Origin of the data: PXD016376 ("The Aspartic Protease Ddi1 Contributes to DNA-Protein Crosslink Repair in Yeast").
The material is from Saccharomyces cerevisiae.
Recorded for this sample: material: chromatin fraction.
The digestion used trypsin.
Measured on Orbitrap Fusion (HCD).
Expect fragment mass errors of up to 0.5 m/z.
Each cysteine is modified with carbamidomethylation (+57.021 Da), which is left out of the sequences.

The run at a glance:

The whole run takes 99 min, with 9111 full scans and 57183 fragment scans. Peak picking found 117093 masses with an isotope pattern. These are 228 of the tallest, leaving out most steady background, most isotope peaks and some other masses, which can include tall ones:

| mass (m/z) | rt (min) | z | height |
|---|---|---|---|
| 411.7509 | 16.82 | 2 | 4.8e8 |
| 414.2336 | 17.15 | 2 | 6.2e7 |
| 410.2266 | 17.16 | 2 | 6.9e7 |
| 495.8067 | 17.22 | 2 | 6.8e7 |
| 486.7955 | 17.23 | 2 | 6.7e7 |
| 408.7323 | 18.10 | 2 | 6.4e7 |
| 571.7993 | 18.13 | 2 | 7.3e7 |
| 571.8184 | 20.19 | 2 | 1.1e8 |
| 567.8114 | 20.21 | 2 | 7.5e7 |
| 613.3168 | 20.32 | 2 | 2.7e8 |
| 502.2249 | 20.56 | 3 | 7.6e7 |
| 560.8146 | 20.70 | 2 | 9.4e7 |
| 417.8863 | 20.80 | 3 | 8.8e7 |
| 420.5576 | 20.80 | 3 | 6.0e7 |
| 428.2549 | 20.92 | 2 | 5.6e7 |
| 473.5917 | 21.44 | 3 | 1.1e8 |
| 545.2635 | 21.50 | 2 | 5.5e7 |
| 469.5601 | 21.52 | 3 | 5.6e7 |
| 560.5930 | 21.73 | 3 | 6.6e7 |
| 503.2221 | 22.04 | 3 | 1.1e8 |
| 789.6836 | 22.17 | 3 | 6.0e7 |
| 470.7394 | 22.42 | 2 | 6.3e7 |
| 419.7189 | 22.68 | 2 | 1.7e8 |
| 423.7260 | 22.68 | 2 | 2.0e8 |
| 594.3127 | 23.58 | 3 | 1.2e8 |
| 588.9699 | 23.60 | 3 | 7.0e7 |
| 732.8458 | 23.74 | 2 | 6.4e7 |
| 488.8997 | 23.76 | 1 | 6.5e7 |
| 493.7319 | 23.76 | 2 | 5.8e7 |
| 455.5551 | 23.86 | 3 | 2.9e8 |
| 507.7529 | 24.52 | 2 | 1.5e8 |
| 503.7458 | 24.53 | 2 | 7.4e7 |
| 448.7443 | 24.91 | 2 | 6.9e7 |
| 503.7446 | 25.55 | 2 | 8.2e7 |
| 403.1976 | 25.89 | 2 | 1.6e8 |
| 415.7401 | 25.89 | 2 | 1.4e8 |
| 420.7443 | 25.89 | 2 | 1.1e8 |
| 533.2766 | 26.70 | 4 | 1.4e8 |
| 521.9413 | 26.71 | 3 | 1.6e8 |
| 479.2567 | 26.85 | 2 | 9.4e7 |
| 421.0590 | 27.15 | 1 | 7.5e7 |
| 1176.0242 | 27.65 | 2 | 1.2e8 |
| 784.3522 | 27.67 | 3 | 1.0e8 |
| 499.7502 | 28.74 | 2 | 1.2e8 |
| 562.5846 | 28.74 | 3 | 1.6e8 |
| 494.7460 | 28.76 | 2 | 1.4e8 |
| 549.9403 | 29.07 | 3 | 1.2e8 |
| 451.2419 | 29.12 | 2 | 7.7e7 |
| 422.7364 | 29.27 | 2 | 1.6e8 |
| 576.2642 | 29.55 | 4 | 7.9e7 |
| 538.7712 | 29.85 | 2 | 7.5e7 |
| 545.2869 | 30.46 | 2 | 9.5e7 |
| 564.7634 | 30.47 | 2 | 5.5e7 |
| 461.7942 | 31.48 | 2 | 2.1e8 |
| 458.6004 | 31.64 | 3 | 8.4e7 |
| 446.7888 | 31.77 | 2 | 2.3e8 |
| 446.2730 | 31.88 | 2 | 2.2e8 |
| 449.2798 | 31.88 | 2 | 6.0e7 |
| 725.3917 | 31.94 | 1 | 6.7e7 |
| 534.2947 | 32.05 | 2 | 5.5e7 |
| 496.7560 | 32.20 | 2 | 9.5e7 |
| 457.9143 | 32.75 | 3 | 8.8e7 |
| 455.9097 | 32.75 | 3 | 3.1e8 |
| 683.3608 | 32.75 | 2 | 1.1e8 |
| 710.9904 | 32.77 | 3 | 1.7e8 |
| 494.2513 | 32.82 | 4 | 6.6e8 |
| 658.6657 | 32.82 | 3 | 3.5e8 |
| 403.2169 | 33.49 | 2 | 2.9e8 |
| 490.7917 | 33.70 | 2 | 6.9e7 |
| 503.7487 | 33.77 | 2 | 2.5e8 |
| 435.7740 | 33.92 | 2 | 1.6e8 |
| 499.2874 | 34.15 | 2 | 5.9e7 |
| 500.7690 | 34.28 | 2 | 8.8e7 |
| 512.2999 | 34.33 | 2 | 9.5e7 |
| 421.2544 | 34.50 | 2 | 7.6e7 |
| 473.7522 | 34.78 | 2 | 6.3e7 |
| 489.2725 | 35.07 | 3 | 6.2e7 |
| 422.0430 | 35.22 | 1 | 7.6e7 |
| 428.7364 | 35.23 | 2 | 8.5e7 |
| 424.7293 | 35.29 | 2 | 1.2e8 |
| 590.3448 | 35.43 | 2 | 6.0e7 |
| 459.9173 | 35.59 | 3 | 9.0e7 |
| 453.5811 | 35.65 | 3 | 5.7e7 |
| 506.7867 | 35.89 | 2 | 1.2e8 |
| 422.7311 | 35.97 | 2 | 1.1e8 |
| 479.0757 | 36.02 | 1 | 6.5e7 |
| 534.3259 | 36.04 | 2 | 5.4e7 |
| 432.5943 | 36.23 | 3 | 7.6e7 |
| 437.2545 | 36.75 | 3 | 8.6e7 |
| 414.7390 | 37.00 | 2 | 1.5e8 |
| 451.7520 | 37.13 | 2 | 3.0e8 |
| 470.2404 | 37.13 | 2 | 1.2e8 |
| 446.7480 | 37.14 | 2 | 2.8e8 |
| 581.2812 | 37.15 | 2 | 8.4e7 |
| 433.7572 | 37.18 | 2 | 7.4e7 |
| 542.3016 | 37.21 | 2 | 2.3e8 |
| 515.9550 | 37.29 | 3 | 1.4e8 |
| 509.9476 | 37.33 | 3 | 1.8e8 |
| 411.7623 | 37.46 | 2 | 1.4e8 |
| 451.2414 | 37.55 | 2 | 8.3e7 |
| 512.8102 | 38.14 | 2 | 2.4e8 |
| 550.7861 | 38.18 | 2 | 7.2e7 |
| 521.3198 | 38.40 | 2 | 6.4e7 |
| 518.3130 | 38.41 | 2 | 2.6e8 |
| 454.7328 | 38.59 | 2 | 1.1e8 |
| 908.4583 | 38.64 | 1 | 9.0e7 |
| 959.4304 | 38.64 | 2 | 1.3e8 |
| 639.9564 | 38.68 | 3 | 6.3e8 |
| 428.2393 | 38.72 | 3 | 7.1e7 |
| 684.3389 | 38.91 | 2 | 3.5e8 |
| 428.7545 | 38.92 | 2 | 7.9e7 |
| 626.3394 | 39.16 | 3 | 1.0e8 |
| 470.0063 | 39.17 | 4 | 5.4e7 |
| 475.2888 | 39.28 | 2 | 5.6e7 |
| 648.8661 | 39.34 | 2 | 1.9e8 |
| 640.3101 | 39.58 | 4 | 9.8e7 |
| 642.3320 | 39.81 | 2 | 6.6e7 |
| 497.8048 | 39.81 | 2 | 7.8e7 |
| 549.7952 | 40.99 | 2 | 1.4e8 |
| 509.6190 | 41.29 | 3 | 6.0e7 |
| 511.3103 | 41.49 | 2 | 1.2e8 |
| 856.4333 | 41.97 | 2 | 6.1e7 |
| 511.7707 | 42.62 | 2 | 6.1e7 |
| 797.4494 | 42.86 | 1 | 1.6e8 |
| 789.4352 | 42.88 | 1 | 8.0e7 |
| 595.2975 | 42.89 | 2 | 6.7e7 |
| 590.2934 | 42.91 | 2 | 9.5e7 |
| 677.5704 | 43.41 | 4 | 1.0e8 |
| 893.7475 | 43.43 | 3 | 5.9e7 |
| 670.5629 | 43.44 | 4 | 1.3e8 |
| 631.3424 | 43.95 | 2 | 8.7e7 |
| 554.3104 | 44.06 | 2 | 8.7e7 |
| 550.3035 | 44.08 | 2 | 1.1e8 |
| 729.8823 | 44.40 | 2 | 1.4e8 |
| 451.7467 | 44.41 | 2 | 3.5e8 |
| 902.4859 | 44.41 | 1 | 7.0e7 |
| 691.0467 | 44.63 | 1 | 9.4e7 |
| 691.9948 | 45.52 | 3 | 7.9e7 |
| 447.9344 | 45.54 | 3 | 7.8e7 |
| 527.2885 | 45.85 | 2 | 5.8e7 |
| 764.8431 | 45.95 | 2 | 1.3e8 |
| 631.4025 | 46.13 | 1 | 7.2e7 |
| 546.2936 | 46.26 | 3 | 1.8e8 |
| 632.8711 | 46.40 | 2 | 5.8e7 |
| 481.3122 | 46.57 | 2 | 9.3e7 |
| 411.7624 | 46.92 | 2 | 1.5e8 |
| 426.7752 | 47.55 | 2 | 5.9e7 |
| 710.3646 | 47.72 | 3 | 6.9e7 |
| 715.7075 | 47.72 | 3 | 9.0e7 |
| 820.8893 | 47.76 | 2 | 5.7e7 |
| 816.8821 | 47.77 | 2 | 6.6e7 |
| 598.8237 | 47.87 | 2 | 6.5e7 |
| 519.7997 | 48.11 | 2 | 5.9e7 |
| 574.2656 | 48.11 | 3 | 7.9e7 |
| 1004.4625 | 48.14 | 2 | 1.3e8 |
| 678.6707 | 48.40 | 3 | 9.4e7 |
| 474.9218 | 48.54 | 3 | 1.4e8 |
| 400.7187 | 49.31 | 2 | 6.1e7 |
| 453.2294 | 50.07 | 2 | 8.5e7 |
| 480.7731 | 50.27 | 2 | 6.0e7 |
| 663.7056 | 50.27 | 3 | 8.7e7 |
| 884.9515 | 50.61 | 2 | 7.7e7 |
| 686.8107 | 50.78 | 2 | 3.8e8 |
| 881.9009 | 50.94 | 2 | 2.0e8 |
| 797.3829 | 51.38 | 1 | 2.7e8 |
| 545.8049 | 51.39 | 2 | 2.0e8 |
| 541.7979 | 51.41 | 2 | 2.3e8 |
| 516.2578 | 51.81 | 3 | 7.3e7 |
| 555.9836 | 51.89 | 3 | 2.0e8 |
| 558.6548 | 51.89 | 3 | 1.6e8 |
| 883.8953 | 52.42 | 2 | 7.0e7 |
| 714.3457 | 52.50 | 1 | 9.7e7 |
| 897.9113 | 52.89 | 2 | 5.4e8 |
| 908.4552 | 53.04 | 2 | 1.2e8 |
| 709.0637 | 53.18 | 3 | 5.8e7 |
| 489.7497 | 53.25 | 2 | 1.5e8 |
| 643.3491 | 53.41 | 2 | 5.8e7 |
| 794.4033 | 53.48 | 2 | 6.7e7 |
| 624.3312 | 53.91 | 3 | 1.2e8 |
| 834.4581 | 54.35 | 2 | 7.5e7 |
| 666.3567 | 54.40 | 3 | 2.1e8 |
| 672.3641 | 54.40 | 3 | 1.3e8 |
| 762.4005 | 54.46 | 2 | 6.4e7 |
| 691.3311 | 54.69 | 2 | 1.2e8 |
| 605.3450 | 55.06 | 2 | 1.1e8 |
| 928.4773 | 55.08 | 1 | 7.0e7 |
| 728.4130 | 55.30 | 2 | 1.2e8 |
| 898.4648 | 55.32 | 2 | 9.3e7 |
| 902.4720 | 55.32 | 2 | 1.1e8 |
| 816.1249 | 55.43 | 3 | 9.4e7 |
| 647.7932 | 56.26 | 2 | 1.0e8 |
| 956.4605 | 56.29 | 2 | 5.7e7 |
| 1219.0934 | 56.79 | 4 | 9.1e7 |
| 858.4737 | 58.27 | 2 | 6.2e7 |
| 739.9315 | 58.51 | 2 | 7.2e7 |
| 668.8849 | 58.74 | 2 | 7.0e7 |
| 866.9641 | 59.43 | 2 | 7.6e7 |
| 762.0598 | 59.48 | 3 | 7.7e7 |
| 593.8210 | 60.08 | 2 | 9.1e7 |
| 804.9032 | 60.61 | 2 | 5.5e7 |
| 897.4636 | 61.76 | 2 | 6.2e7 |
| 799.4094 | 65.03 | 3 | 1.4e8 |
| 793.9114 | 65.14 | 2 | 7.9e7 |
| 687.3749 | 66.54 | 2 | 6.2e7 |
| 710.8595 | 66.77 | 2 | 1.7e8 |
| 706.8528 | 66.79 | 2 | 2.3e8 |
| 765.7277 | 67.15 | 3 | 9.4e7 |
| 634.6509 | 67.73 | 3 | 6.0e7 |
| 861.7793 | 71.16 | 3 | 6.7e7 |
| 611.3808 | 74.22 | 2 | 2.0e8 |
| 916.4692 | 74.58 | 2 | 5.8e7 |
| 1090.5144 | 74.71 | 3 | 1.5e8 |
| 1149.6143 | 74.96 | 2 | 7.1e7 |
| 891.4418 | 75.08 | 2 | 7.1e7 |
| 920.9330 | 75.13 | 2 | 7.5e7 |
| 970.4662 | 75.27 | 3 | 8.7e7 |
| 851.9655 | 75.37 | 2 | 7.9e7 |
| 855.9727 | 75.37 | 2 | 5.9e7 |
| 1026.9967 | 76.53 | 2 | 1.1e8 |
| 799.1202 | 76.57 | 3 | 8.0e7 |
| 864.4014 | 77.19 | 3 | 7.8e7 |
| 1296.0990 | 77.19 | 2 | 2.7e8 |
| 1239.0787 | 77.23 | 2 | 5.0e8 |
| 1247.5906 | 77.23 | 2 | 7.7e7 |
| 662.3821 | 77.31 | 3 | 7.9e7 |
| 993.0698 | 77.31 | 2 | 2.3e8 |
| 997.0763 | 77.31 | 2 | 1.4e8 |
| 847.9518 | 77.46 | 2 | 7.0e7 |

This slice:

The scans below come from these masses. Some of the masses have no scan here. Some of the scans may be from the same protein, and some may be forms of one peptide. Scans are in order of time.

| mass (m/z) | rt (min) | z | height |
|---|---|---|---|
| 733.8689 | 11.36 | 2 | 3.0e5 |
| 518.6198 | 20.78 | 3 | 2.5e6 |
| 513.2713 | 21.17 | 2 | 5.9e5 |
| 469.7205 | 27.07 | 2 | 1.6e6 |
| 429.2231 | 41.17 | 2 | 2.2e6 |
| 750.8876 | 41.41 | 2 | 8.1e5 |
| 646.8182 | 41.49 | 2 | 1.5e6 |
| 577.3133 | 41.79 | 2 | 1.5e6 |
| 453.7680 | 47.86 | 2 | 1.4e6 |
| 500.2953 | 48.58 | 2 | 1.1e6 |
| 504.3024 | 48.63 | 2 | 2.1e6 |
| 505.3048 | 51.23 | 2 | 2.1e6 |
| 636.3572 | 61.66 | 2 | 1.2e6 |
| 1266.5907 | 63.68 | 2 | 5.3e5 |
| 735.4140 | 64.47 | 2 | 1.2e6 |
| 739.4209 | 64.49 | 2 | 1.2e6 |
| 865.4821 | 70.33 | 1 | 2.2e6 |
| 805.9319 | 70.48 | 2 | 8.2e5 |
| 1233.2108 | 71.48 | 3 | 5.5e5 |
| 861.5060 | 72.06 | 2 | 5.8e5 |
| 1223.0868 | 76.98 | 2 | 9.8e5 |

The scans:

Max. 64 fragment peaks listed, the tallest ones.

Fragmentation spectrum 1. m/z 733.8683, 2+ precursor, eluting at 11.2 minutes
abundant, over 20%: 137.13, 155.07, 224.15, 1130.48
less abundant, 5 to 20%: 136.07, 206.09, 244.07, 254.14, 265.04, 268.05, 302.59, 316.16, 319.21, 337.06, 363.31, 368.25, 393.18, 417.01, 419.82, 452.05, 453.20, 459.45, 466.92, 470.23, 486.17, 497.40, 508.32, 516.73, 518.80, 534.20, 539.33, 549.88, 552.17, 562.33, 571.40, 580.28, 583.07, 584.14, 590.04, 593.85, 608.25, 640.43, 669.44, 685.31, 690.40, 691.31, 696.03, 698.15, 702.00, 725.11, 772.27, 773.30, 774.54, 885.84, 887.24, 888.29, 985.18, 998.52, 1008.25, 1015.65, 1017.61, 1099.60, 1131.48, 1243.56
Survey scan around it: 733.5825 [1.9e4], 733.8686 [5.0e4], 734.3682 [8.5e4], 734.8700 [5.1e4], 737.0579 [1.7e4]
Identified fragments: y1-H2O+ = 137.13, y1+ = 155.07, b2-H2O+ = 206.09, b2+ = 224.15, y2+ = 254.14, b3-H2O+ = 319.21, b3+ = 337.06, y3+ = 368.25, y4+ = 497.40, y9++ = 508.32, a5+ = 552.17, b5-H2O+ = 562.33, b5+ = 580.28, y5+ = 584.14, y6+ = 685.31, y12++ = 690.40, p-H2O++ = 725.11, y7+ = 772.27, y9-NH3+ = 998.52, b10+ = 1099.60, y10+ = 1130.48, y10+ isotope = 1131.48, y11+ = 1243.56
Possible identities:
- SK[+8.0142]LDQDSTSENVK[+8.0142]	very strong
Source protein: 26S proteasome regulatory subunit RPN2 (RPN2, P32565)

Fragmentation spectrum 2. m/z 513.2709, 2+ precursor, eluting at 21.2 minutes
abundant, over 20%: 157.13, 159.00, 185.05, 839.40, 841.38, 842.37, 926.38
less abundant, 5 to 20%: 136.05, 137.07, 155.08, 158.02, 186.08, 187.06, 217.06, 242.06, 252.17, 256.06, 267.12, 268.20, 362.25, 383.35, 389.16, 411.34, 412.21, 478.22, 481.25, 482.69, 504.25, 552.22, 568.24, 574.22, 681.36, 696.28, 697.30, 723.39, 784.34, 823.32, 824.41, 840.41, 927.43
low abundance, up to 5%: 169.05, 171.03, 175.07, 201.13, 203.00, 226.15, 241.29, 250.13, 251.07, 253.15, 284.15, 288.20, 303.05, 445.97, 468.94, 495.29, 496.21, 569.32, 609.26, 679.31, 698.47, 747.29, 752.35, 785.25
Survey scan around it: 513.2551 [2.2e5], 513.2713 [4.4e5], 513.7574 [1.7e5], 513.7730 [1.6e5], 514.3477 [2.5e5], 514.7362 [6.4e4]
Identified fragments: y1-H2O+ = 137.07, y1+ = 155.08, a2+ = 157.13, b2+ = 185.05, b3+ = 242.06, y2-H2O+ = 250.13, y2-NH3+ = 251.07, y2+ = 268.20, p-H2O++ = 504.25, y5+ = 568.24, y5+ isotope = 569.32, y6-H2O+ = 679.31, y6+ = 697.30, y6+ isotope = 698.47, y7+ = 784.34, y7+ isotope = 785.25, y8-H2O+ = 823.32, y8+ = 841.38, y8+ isotope = 842.37
Possible identities:
- ALGSEGQDIK[+8.0142]	very strong
Source protein: Pyruvate kinase 2 (PYK2, P52489)

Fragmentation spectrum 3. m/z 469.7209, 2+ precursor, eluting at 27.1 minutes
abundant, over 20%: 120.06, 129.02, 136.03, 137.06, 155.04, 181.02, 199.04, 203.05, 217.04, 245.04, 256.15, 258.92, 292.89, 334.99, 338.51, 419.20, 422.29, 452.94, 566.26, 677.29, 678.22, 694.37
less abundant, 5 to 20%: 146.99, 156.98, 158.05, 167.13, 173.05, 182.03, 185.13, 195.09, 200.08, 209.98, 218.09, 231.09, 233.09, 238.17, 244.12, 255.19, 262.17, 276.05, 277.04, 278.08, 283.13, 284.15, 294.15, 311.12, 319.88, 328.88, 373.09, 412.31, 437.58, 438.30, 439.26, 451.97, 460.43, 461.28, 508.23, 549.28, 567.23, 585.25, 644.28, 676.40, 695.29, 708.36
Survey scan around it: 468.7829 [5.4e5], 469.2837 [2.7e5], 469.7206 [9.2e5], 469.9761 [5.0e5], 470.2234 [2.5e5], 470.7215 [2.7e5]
Identified fragments: F immonium = 120.06, Y immonium = 136.03, y1-H2O+ = 137.06, y1+ = 155.04, a2+ = 217.04, y2-H2O+ = 238.17, b2+ = 245.04, y2+ = 256.15, b3+ = 373.09, y6++ = 412.31, y3+ = 419.20, y4-NH3+ = 549.28, y4+ = 566.26, y4+ isotope = 567.23, y5+ = 694.37, y5+ isotope = 695.29
Possible identities:
- DEQFYTK[+8.0142]	very strong
Source protein: 26S proteasome regulatory subunit RPN2 (RPN2, P32565)

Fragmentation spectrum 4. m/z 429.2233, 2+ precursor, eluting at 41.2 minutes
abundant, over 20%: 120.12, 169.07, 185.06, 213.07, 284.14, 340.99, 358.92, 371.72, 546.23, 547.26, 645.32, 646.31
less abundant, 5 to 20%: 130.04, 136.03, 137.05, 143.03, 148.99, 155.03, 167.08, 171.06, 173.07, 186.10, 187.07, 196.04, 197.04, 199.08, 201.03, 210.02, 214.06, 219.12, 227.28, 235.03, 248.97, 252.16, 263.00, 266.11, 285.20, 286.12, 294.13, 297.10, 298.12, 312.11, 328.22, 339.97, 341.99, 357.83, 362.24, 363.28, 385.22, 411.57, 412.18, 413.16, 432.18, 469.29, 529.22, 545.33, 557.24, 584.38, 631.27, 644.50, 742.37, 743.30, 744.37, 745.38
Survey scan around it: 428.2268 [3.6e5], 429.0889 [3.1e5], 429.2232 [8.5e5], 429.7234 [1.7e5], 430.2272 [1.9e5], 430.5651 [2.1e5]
Identified fragments: F immonium = 120.12, y1-H2O+ = 167.08, y1+ or a2+ = 185.06, b2+ = 213.07, y2-H2O+ = 266.11, y2+ or a3+ = 284.14, b3-H2O+ = 294.13, b3+ = 312.11, y6++ = 371.72, y4-NH3+ = 529.22, y4+ = 546.23, y4+ isotope = 547.26, y5+ = 645.32, y5+ isotope = 646.31, y6+ = 742.37
Possible identities:
- DPVDFVR[+10.0083]	very strong
Source protein: 26S proteasome regulatory subunit RPN2 (RPN2, P32565)

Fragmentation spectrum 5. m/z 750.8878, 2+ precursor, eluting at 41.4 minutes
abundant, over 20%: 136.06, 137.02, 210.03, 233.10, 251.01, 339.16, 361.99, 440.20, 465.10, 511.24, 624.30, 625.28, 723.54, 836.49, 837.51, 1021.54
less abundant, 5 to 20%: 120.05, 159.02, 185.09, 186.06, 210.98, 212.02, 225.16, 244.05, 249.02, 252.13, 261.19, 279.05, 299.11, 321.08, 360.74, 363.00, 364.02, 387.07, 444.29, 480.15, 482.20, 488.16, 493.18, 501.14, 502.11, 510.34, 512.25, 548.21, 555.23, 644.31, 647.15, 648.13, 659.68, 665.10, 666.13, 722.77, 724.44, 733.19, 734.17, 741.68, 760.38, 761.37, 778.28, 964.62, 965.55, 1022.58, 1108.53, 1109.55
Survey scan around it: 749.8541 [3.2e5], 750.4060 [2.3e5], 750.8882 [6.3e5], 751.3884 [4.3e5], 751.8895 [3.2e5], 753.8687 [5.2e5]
Identified fragments: y1+ = 185.09, a2+ = 251.01, b2+ = 279.05, y3-H2O+ = 321.08, y3+ = 339.16, y4+ = 440.20, b4+ = 480.15, y5+ = 511.24, y5+ isotope = 512.25, y6+ = 624.30, y6+ isotope = 625.28, b6-H2O+ = 647.15, b6+ = 665.10, y7+ = 723.54, y7+ isotope = 724.44, b7-H2O+ = 760.38, b7+ = 778.28, y8+ = 836.49, y8+ isotope = 837.51, y9+ = 964.62, y10+ = 1021.54, y10+ isotope = 1022.58, y11+ = 1108.53
Possible identities:
- YDNSGQIVIATPGR[+10.0083]	very strong
Source protein: ATP-dependent RNA helicase MAK5 (MAK5, P38112)

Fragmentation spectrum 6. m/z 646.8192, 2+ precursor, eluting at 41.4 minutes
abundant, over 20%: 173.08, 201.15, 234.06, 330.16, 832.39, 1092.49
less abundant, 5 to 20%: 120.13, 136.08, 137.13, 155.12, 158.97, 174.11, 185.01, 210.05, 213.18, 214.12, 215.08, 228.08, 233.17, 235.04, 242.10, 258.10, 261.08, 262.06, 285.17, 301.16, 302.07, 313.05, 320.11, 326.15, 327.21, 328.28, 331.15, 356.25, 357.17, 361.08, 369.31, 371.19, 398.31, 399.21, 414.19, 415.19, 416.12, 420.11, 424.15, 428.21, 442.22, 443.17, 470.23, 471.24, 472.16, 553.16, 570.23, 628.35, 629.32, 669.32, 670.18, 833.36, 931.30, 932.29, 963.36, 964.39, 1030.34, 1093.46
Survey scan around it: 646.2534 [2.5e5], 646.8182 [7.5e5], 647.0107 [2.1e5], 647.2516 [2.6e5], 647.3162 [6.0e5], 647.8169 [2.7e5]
Identified fragments: Y immonium = 136.08, y1+ = 155.12, a2+ = 173.08, b2+ = 201.15, y2+ = 242.10, y3+ = 313.05, y6-H2O++ = 326.15, b3+ = 330.16, y4-H2O+ = 424.15, y4+ = 442.22, y5+ = 570.23, y6+ = 669.32, y6+ isotope = 670.18, y7+ = 832.39, y8+ or b8-NH3+ = 963.36, y9+ = 1092.49, y9+ isotope = 1093.46
Possible identities:
- SIEMYVQEASK[+8.0142]	very strong
Source protein: 26S proteasome regulatory subunit RPN2 (RPN2, P32565)

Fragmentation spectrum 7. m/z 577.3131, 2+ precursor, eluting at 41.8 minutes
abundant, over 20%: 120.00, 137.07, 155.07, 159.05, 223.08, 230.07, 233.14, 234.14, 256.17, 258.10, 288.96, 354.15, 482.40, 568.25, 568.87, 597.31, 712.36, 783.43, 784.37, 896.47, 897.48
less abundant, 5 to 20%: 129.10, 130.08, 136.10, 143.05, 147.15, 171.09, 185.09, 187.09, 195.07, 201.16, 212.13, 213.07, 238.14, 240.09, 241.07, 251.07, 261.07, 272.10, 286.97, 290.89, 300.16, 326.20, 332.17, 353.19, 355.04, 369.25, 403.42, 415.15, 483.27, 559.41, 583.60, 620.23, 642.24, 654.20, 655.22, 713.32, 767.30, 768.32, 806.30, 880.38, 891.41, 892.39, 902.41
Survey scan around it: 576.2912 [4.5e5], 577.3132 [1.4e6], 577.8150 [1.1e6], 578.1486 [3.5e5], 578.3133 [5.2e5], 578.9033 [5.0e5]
Identified fragments: y1-H2O+ = 137.07, y1+ = 155.07, a2+ = 230.07, y2-H2O+ = 238.14, b2-H2O+ = 240.09, b2-NH3+ = 241.07, y2+ = 256.17, b2+ = 258.10, b3-H2O+ = 353.19, b3-NH3+ = 354.15, y3+ = 369.25, y4+ = 482.40, y4+ isotope = 483.27, p-H2O++ = 568.25, y5+ = 597.31, b6-H2O+ = 654.20, y6+ = 712.36, y6+ isotope = 713.32, b7-H2O+ = 767.30, y7+ = 783.43, y7+ isotope = 784.37, b8-H2O+ = 880.38, y8+ = 896.47, y8+ isotope = 897.48
Possible identities:
- QELADDLITK[+8.0142]	very strong
Source protein: 26S proteasome regulatory subunit RPN2 (RPN2, P32565)

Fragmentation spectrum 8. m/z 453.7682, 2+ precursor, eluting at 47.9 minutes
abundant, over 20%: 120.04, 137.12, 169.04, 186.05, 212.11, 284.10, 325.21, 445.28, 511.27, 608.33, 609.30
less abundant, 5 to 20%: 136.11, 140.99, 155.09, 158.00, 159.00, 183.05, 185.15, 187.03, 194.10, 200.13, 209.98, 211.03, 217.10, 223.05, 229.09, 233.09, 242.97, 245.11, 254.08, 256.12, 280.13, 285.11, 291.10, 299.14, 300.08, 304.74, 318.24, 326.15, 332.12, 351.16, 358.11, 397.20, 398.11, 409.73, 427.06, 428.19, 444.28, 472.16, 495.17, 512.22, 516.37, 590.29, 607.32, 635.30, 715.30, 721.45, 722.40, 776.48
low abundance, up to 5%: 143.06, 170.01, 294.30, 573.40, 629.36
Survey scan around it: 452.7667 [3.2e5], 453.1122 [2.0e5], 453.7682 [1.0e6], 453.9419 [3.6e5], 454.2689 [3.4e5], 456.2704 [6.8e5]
Identified fragments: y1-H2O+ = 137.12, y1+ = 155.09, a2+ = 158.00, W immonium = 159.00, b2-NH3+ = 169.04, b2+ = 186.05, y2-H2O+ = 194.10, y2+ = 212.11, y4++ = 256.12, b3+ = 299.14, y5++ = 304.74, y3+ = 325.21, y4+ = 511.27, y4+ isotope = 512.22, y5-H2O+ = 590.29, y5+ = 608.33, y5+ isotope = 609.30, y6+ = 721.45, y6+ isotope = 722.40
Possible identities:
- ANLPWLGK[+8.0142]	very strong
Source protein: 26S proteasome regulatory subunit RPN2 (RPN2, P32565)

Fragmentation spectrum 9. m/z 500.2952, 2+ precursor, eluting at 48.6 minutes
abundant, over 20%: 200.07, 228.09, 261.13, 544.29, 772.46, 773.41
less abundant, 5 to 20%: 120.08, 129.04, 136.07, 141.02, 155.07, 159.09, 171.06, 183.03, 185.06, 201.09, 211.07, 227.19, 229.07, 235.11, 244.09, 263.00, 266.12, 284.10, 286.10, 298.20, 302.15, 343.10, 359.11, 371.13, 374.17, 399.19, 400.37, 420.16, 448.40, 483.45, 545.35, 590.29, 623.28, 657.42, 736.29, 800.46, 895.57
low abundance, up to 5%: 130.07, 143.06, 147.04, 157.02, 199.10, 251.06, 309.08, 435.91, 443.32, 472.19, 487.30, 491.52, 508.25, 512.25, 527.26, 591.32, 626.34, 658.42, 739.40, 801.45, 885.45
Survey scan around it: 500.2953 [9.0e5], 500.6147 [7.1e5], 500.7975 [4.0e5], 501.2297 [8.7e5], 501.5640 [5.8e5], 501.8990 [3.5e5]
Identified fragments: y1-H2O+ = 129.04, y1+ = 147.04, a2+ = 200.07, b2-NH3+ = 211.07, b2+ = 228.09, y2-NH3+ or y4++ = 244.09, y2+ = 261.13, b3+ = 343.10, y3+ = 374.17, y8++ = 443.32, y4+ = 487.30, y5-NH3+ = 527.26, y5+ = 544.29, y5+ isotope = 545.35, b6+ = 626.34, y6+ = 657.42, y6+ isotope = 658.42, b7+ = 739.40, y7+ = 772.46, y7+ isotope = 773.41, y8+ = 885.45
Possible identities:
- NIDIGLLNK	very strong
Source protein: 26S proteasome regulatory subunit RPN2 (RPN2, P32565)

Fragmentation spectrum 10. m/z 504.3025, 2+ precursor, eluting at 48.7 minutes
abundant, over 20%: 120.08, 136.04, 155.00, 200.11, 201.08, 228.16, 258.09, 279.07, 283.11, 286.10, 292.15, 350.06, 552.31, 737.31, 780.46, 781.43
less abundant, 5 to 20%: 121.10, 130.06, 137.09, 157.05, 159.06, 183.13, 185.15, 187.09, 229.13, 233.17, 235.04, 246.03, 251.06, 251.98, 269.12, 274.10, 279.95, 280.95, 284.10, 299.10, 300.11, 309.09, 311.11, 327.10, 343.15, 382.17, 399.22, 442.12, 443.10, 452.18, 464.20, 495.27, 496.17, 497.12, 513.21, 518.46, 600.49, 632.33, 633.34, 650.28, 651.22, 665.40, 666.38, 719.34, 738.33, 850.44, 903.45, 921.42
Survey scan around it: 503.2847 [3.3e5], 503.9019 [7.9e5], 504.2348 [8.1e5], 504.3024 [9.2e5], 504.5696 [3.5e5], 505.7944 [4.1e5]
Relative to scan 9, this peptide measures about 8.01 Da heavier. Shared peaks include that scan's b2+ and b3+. Moved by the same mass: scan 9's y1+ to 155.00, y2+ to 269.12, y3+ to 382.17, y5+ to 552.31, y6+ to 665.40.
Identified fragments: y1+ = 155.00, a2+ = 200.11, b2+ = 228.16, y2-H2O+ = 251.06, y2+ = 269.12, b3+ = 343.15, y3+ = 382.17, b5+ = 513.21, y5+ = 552.31, y6+ = 665.40, y6+ isotope = 666.38, y7+ = 780.46, y7+ isotope = 781.43
Possible identities:
- NIDIGLLNK[+8.0142]	very strong
Source protein: 26S proteasome regulatory subunit RPN2 (RPN2, P32565)

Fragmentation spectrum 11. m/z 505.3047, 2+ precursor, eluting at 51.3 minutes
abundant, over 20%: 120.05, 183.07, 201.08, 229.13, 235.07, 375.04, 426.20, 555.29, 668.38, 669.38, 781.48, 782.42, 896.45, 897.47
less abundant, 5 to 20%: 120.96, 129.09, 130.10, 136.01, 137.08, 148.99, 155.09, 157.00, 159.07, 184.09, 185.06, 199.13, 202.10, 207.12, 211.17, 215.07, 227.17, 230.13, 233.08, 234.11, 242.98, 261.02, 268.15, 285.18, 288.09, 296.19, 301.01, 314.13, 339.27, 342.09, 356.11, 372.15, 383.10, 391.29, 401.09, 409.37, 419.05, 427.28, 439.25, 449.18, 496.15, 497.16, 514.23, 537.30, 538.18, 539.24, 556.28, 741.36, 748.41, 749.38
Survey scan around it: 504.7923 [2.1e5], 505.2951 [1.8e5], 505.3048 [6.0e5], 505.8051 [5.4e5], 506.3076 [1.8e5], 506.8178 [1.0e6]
Identified fragments: y1-H2O+ = 137.08, y1+ = 155.09, a2+ = 201.08, b2-H2O+ = 211.17, b2+ = 229.13, y2+ = 268.15, a3+ = 314.13, y3+ = 339.27, b3+ = 342.09, y7++ = 391.29, y4+ = 426.20, y4+ isotope = 427.28, y5-H2O+ = 537.30, y5+ = 555.29, y5+ isotope = 556.28, y6+ = 668.38, y6+ isotope = 669.38, y7+ = 781.48, y7+ isotope = 782.42, y8+ = 896.45, y8+ isotope = 897.47
Possible identities:
- LDIIESALK[+8.0142]	very strong
Source protein: 26S proteasome regulatory subunit RPN2 (RPN2, P32565)

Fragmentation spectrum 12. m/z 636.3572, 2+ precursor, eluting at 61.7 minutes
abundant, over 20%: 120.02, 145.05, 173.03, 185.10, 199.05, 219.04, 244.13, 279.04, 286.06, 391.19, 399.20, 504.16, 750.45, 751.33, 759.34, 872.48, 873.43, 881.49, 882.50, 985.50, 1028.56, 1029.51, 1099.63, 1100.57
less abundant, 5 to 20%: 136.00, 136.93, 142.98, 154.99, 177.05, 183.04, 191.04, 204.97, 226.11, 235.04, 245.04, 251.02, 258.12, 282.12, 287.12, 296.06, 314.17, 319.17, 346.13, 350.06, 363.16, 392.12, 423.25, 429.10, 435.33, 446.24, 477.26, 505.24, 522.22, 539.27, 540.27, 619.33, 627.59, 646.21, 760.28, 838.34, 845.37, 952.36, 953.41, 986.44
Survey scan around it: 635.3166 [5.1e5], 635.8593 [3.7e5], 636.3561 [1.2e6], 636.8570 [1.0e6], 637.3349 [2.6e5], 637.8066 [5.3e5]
Identified fragments: F immonium = 120.02, a2+ = 145.05, b2-H2O+ = 154.99, b2+ = 173.03, y1+ = 185.10, b3-H2O+ = 226.11, b3+ = 244.13, y2+ = 314.17, y5++ = 319.17, a4+ = 363.16, b4+ = 391.19, b5-H2O+ = 504.16, b5-H2O+ isotope = 505.24, b5+ = 522.22, y4+ = 540.27, y5-H2O+ = 619.33, p-H2O++ = 627.59, y6+ = 750.45, y6+ isotope = 751.33, b8+ = 845.37, y7+ = 881.49, y7+ isotope = 882.50, y8+ = 1028.56, y8+ isotope = 1029.51, y9+ = 1099.63, y9+ isotope = 1100.57
Possible identities:
- TAAFMIPIIER[+10.0083]	very strong
Source protein: ATP-dependent RNA helicase DRS1 (DRS1, P32892)

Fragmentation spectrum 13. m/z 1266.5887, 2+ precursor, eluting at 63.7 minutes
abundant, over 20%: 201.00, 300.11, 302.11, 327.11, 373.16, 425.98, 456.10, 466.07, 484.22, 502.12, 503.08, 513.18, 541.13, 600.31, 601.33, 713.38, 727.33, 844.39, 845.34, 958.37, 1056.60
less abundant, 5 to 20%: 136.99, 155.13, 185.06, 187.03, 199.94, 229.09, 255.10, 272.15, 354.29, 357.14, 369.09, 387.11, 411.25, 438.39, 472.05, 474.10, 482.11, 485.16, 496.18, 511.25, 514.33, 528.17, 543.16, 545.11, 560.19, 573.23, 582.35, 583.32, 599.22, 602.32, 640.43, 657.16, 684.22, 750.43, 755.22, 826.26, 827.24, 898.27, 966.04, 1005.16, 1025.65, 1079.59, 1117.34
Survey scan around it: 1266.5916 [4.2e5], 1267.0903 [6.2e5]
Identified fragments: y1-H2O+ = 136.99, y1+ = 155.13, b2+ = 201.00, a3+ = 272.15, b3+ = 300.11, y3+ = 327.11, b4-H2O+ = 369.09, b4+ = 387.11, y4+ = 456.10, a5+ = 474.10, b5-H2O+ = 484.22, b5-H2O+ isotope = 485.16, y5-NH3+ = 496.18, b5+ = 502.12, b5+ isotope = 503.08, y5+ = 513.18, y5+ isotope = 514.33, a6+ = 573.23, y6+ = 600.31, y7+ = 713.38, b8-NH3+ = 755.22, b9-NH3+ = 826.26
Possible identities:
- AEVSDVGNAVLDGADCVM[+15.9949]LSGETAK[+8.0142]	very strong
Source protein: Pyruvate kinase 2 (PYK2, P52489)

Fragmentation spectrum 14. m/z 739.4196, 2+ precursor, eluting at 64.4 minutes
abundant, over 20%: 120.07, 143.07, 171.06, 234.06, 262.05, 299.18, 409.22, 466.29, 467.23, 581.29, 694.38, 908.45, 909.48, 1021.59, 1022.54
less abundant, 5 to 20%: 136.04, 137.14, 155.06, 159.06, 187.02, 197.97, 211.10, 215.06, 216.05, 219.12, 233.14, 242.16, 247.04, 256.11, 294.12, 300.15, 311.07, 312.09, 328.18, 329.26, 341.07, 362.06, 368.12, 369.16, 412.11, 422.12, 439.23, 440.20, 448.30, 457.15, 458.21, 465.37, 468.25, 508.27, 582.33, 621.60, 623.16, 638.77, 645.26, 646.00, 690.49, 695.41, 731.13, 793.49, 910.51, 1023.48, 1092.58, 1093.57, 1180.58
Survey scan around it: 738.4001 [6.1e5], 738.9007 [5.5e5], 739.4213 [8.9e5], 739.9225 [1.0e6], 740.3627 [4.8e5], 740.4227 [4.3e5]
Identified fragments: a2+ = 143.07, y1+ = 155.06, b2+ = 171.06, y2+ = 256.11, b3+ = 299.18, b4-H2O+ = 368.12, b4-NH3+ or y3+ = 369.16, b5-H2O+ = 439.23, y4-H2O+ = 448.30, b5+ = 457.15, y4+ = 466.29, y4+ isotope = 467.23, y5+ = 581.29, y5+ isotope = 582.33, y6+ = 694.38, y6+ isotope = 695.41, y7+ = 793.49, y8+ = 908.45, y8+ isotope = 909.48, y9+ = 1021.59, y9+ isotope = 1022.54, y10+ = 1092.58
Possible identities:
- GLQSAIDVLDPLTK[+8.0142]	very strong
Source protein: 26S proteasome regulatory subunit RPN2 (RPN2, P32565)

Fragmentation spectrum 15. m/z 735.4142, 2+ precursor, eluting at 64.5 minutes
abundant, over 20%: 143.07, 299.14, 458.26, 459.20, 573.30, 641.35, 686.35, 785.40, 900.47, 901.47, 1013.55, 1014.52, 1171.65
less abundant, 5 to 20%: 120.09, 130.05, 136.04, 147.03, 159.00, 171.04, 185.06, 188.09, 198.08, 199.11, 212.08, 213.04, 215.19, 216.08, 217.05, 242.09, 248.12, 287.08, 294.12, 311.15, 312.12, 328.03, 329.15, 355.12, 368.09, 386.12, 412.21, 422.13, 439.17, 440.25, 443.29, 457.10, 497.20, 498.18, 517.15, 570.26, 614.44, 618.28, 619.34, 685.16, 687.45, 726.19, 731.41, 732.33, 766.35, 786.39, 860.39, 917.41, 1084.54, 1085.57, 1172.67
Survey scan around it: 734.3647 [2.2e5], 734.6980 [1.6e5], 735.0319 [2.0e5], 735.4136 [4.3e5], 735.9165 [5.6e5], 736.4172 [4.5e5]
Against scan 14, the neutral mass is about 8.01 Da lighter. Recurring here: scan 14's b2+, b3+ and b5+. Moved by the same mass: that scan's y1+ to 147.03, y2+ to 248.12, y4+ to 458.26, y5+ to 573.30, y6+ to 686.35.
Identified fragments: y1-NH3+ = 130.05, a2+ = 143.07, y1+ = 147.03, b2+ = 171.04, y2+ = 248.12, b3+ = 299.14, b4-H2O+ = 368.09, b4+ = 386.12, b5-H2O+ = 439.17, b5+ = 457.10, y4+ = 458.26, y4+ isotope = 459.20, b6+ = 570.26, y5+ = 573.30, y6+ = 686.35, y6+ isotope = 687.45, b8-H2O+ = 766.35, y7+ = 785.40, y7+ isotope = 786.39, y8+ = 900.47, y8+ isotope = 901.47, y9+ = 1013.55, y9+ isotope = 1014.52, y10+ = 1084.54, y10+ isotope = 1085.57, y11+ = 1171.65, y11+ isotope = 1172.67
Possible identities:
- GLQSAIDVLDPLTK	very strong
Source protein: 26S proteasome regulatory subunit RPN2 (RPN2, P32565)

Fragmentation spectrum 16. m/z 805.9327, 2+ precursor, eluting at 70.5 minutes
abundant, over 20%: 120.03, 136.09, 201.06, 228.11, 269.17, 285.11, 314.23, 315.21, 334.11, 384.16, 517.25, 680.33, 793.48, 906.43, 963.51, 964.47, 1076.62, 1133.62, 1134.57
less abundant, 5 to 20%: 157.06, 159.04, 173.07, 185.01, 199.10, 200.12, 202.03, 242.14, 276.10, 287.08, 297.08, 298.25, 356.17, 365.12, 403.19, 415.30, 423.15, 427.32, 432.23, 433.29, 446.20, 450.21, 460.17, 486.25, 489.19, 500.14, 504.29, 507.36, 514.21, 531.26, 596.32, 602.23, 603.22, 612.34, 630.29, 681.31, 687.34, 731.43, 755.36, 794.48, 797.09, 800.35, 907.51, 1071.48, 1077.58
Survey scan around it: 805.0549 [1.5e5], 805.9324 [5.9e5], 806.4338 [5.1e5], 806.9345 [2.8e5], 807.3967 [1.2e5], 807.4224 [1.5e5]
Identified fragments: F immonium = 120.03, Y immonium = 136.09, y1+ = 185.01, b3+ = 202.03, y2+ = 242.14, a4+ = 287.08, b4-H2O+ = 297.08, y4+ = 446.20, a5+ = 450.21, b5-H2O+ = 460.17, y5+ or b6-H2O+ = 517.25, b7-H2O+ = 630.29, y6+ = 680.33, y6+ isotope = 681.31, b8-H2O+ = 687.34, y7+ = 793.48, y7+ isotope = 794.48, p-H2O++ = 797.09, b9-H2O+ = 800.35, y8+ = 906.43, y8+ isotope = 907.51, y9+ = 963.51, y9+ isotope = 964.47, y10+ = 1076.62, y10+ isotope = 1077.58, y11+ = 1133.62, y11+ isotope = 1134.57
Possible identities:
- GGSLYGLGLIYAGFGR[+10.0083]	very strong
Source protein: 26S proteasome regulatory subunit RPN2 (RPN2, P32565)

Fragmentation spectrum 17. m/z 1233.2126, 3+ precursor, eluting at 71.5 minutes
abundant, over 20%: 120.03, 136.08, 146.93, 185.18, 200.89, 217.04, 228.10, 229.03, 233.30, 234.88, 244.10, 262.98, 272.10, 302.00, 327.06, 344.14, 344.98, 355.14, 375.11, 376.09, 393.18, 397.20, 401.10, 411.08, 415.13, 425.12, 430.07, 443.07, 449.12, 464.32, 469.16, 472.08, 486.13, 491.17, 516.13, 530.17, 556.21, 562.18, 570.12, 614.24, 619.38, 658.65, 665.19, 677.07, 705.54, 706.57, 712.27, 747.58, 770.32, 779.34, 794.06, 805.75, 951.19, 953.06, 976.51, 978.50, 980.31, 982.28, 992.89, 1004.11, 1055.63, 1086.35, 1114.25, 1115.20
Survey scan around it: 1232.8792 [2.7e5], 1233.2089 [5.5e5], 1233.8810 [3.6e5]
Identified fragments: F immonium = 120.03, y1+ = 146.93, y2-H2O+ = 228.10, a2+ = 234.88, b2+ = 262.98, y3-H2O+ = 375.11, b3+ = 376.09, y3+ = 393.18, y4+ = 464.32, b4+ = 491.17, b5+ = 562.18, b6+ = 677.07, y13++ = 705.54, y7+ = 779.34, y18++ = 992.89, y20++ = 1114.25
Possible identities:
- FDLDADDTTSNFQGWNFLAEGESNKDDAEAFVK picked at isotope +1	moderate
- FDLDADDTTSNFQGWNFLAEGESN[+0.9840]KDDAEAFVK	very weak
Source protein: ATP-dependent RNA helicase DRS1 (DRS1, P32892), if the peptide is right

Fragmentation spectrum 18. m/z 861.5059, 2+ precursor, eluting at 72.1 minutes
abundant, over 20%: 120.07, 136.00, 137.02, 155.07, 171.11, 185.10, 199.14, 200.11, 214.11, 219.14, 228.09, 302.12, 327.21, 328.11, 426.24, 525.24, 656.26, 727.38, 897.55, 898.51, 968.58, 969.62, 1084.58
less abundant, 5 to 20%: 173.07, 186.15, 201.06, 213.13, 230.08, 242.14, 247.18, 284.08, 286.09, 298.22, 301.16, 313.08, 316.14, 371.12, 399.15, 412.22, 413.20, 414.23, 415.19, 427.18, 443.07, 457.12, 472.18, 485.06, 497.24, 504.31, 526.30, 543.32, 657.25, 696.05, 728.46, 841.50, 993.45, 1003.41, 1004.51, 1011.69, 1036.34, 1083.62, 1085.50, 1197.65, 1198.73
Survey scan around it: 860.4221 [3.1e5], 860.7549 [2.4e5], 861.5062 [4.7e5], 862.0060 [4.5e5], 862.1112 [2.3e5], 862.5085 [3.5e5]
Identified fragments: F immonium = 120.07, y1+ = 155.07, a2+ = 171.11, b2+ = 199.14, y2-H2O+ = 284.08, b3+ = 298.22, y2+ = 302.12, b4+ = 412.22, y3+ = 415.19, a5+ = 497.24, b5+ = 525.24, y4+ = 543.32, y5+ or y12++ = 656.26, y6+ = 727.38, y6+ isotope = 728.46, y8+ = 897.55, y8+ isotope = 898.51, y9+ = 968.58, y10+ = 1083.62, y11+ = 1197.65, y11+ isotope = 1198.73
Possible identities:
- VVVNLNDAGLALQLFK[+8.0142]	very strong
Source protein: 26S proteasome regulatory subunit RPN2 (RPN2, P32565)

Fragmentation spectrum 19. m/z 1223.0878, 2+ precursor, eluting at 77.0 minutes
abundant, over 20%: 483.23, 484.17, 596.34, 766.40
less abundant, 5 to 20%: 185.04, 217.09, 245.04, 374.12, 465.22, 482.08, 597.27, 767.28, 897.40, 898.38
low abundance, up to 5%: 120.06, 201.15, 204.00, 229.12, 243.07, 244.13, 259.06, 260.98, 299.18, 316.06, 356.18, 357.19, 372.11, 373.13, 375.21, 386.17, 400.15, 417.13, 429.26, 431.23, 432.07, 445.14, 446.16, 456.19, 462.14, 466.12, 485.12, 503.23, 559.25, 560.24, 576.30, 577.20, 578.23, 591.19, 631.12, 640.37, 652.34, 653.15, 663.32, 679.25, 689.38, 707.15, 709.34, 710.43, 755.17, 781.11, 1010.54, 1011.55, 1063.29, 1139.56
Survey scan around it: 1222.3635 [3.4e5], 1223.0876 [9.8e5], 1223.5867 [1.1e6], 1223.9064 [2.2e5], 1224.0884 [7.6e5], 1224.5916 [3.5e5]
Identified fragments: F immonium = 120.06, y1+ = 185.04, a2+ = 217.09, b2+ = 245.04, y2+ = 299.18, b3-H2O+ = 356.18, b3+ = 374.12, y3+ = 386.17, y4-H2O+ = 465.22, y4+ = 483.23, y4+ isotope = 484.17, b4+ = 503.23, b5+ = 560.24, y5+ = 596.34, y5+ isotope = 597.27, a6+ = 679.25, b6-H2O+ = 689.38, y6+ = 709.34, y7+ = 766.40, y7+ isotope = 767.28, y8+ = 897.40, y8+ isotope = 898.38, y9+ = 1010.54, y10+ = 1139.56
Possible identities:
- MLEEGFQDELNEIMGLLPSNR[+10.0083]	very strong
Source protein: ATP-dependent RNA helicase DRS1 (DRS1, P32892)

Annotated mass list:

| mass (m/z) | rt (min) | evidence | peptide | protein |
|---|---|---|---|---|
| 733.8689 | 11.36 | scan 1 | SK[+8.0142]LDQDSTSENVK[+8.0142] | RPN2 |
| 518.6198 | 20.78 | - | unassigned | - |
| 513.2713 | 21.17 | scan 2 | ALGSEGQDIK[+8.0142] | PYK2 |
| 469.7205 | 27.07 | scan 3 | DEQFYTK[+8.0142] | RPN2 |
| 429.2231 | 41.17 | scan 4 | DPVDFVR[+10.0083] | RPN2 |
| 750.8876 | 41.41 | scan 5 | YDNSGQIVIATPGR[+10.0083] | MAK5 |
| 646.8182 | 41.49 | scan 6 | SIEMYVQEASK[+8.0142] | RPN2 |
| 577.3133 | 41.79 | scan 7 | QELADDLITK[+8.0142] | RPN2 |
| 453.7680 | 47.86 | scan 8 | ANLPWLGK[+8.0142] | RPN2 |
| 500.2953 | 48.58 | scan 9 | NIDIGLLNK | RPN2 |
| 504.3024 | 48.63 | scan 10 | NIDIGLLNK[+8.0142] | RPN2 |
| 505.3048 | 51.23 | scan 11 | LDIIESALK[+8.0142] | RPN2 |
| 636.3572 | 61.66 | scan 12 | TAAFMIPIIER[+10.0083] | DRS1 |
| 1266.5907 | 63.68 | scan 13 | AEVSDVGNAVLDGADCVM[+15.9949]LSGETAK[+8.0142] | PYK2 |
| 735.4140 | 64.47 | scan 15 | GLQSAIDVLDPLTK | RPN2 |
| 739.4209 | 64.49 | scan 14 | GLQSAIDVLDPLTK[+8.0142] | RPN2 |
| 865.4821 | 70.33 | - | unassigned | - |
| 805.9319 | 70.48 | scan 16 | GGSLYGLGLIYAGFGR[+10.0083] | RPN2 |
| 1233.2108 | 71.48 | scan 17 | FDLDADDTTSNFQGWNFLAEGESNKDDAEAFVK picked at isotope +1 (uncertain) | DRS1, if the peptide is right |
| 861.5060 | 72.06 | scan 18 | VVVNLNDAGLALQLFK[+8.0142] | RPN2 |
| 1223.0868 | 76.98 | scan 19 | MLEEGFQDELNEIMGLLPSNR[+10.0083] | DRS1 |

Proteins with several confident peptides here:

- Scans 1, 3, 4, 6, 7, 8, 9, 10, 11, 14, 15, 16 and 18: 11 peptides of 26S proteasome regulatory subunit RPN2 (RPN2, P32565). These scans cover residues 105-115, 120-126, 163-184, 228-243, 308-316, 351-358, 402-417, 529-538 and 633-653 of its 945 residues.
- Scans 2 and 13: 2 peptides of Pyruvate kinase 2 (PYK2, P52489). These scans cover residues 229-238 and 315-339 of its 506 residues.
- Scans 12 and 19: 2 peptides of ATP-dependent RNA helicase DRS1 (DRS1, P32892). These scans cover residues 282-292 and 390-410 of its 752 residues. Scan 17 may belong here too.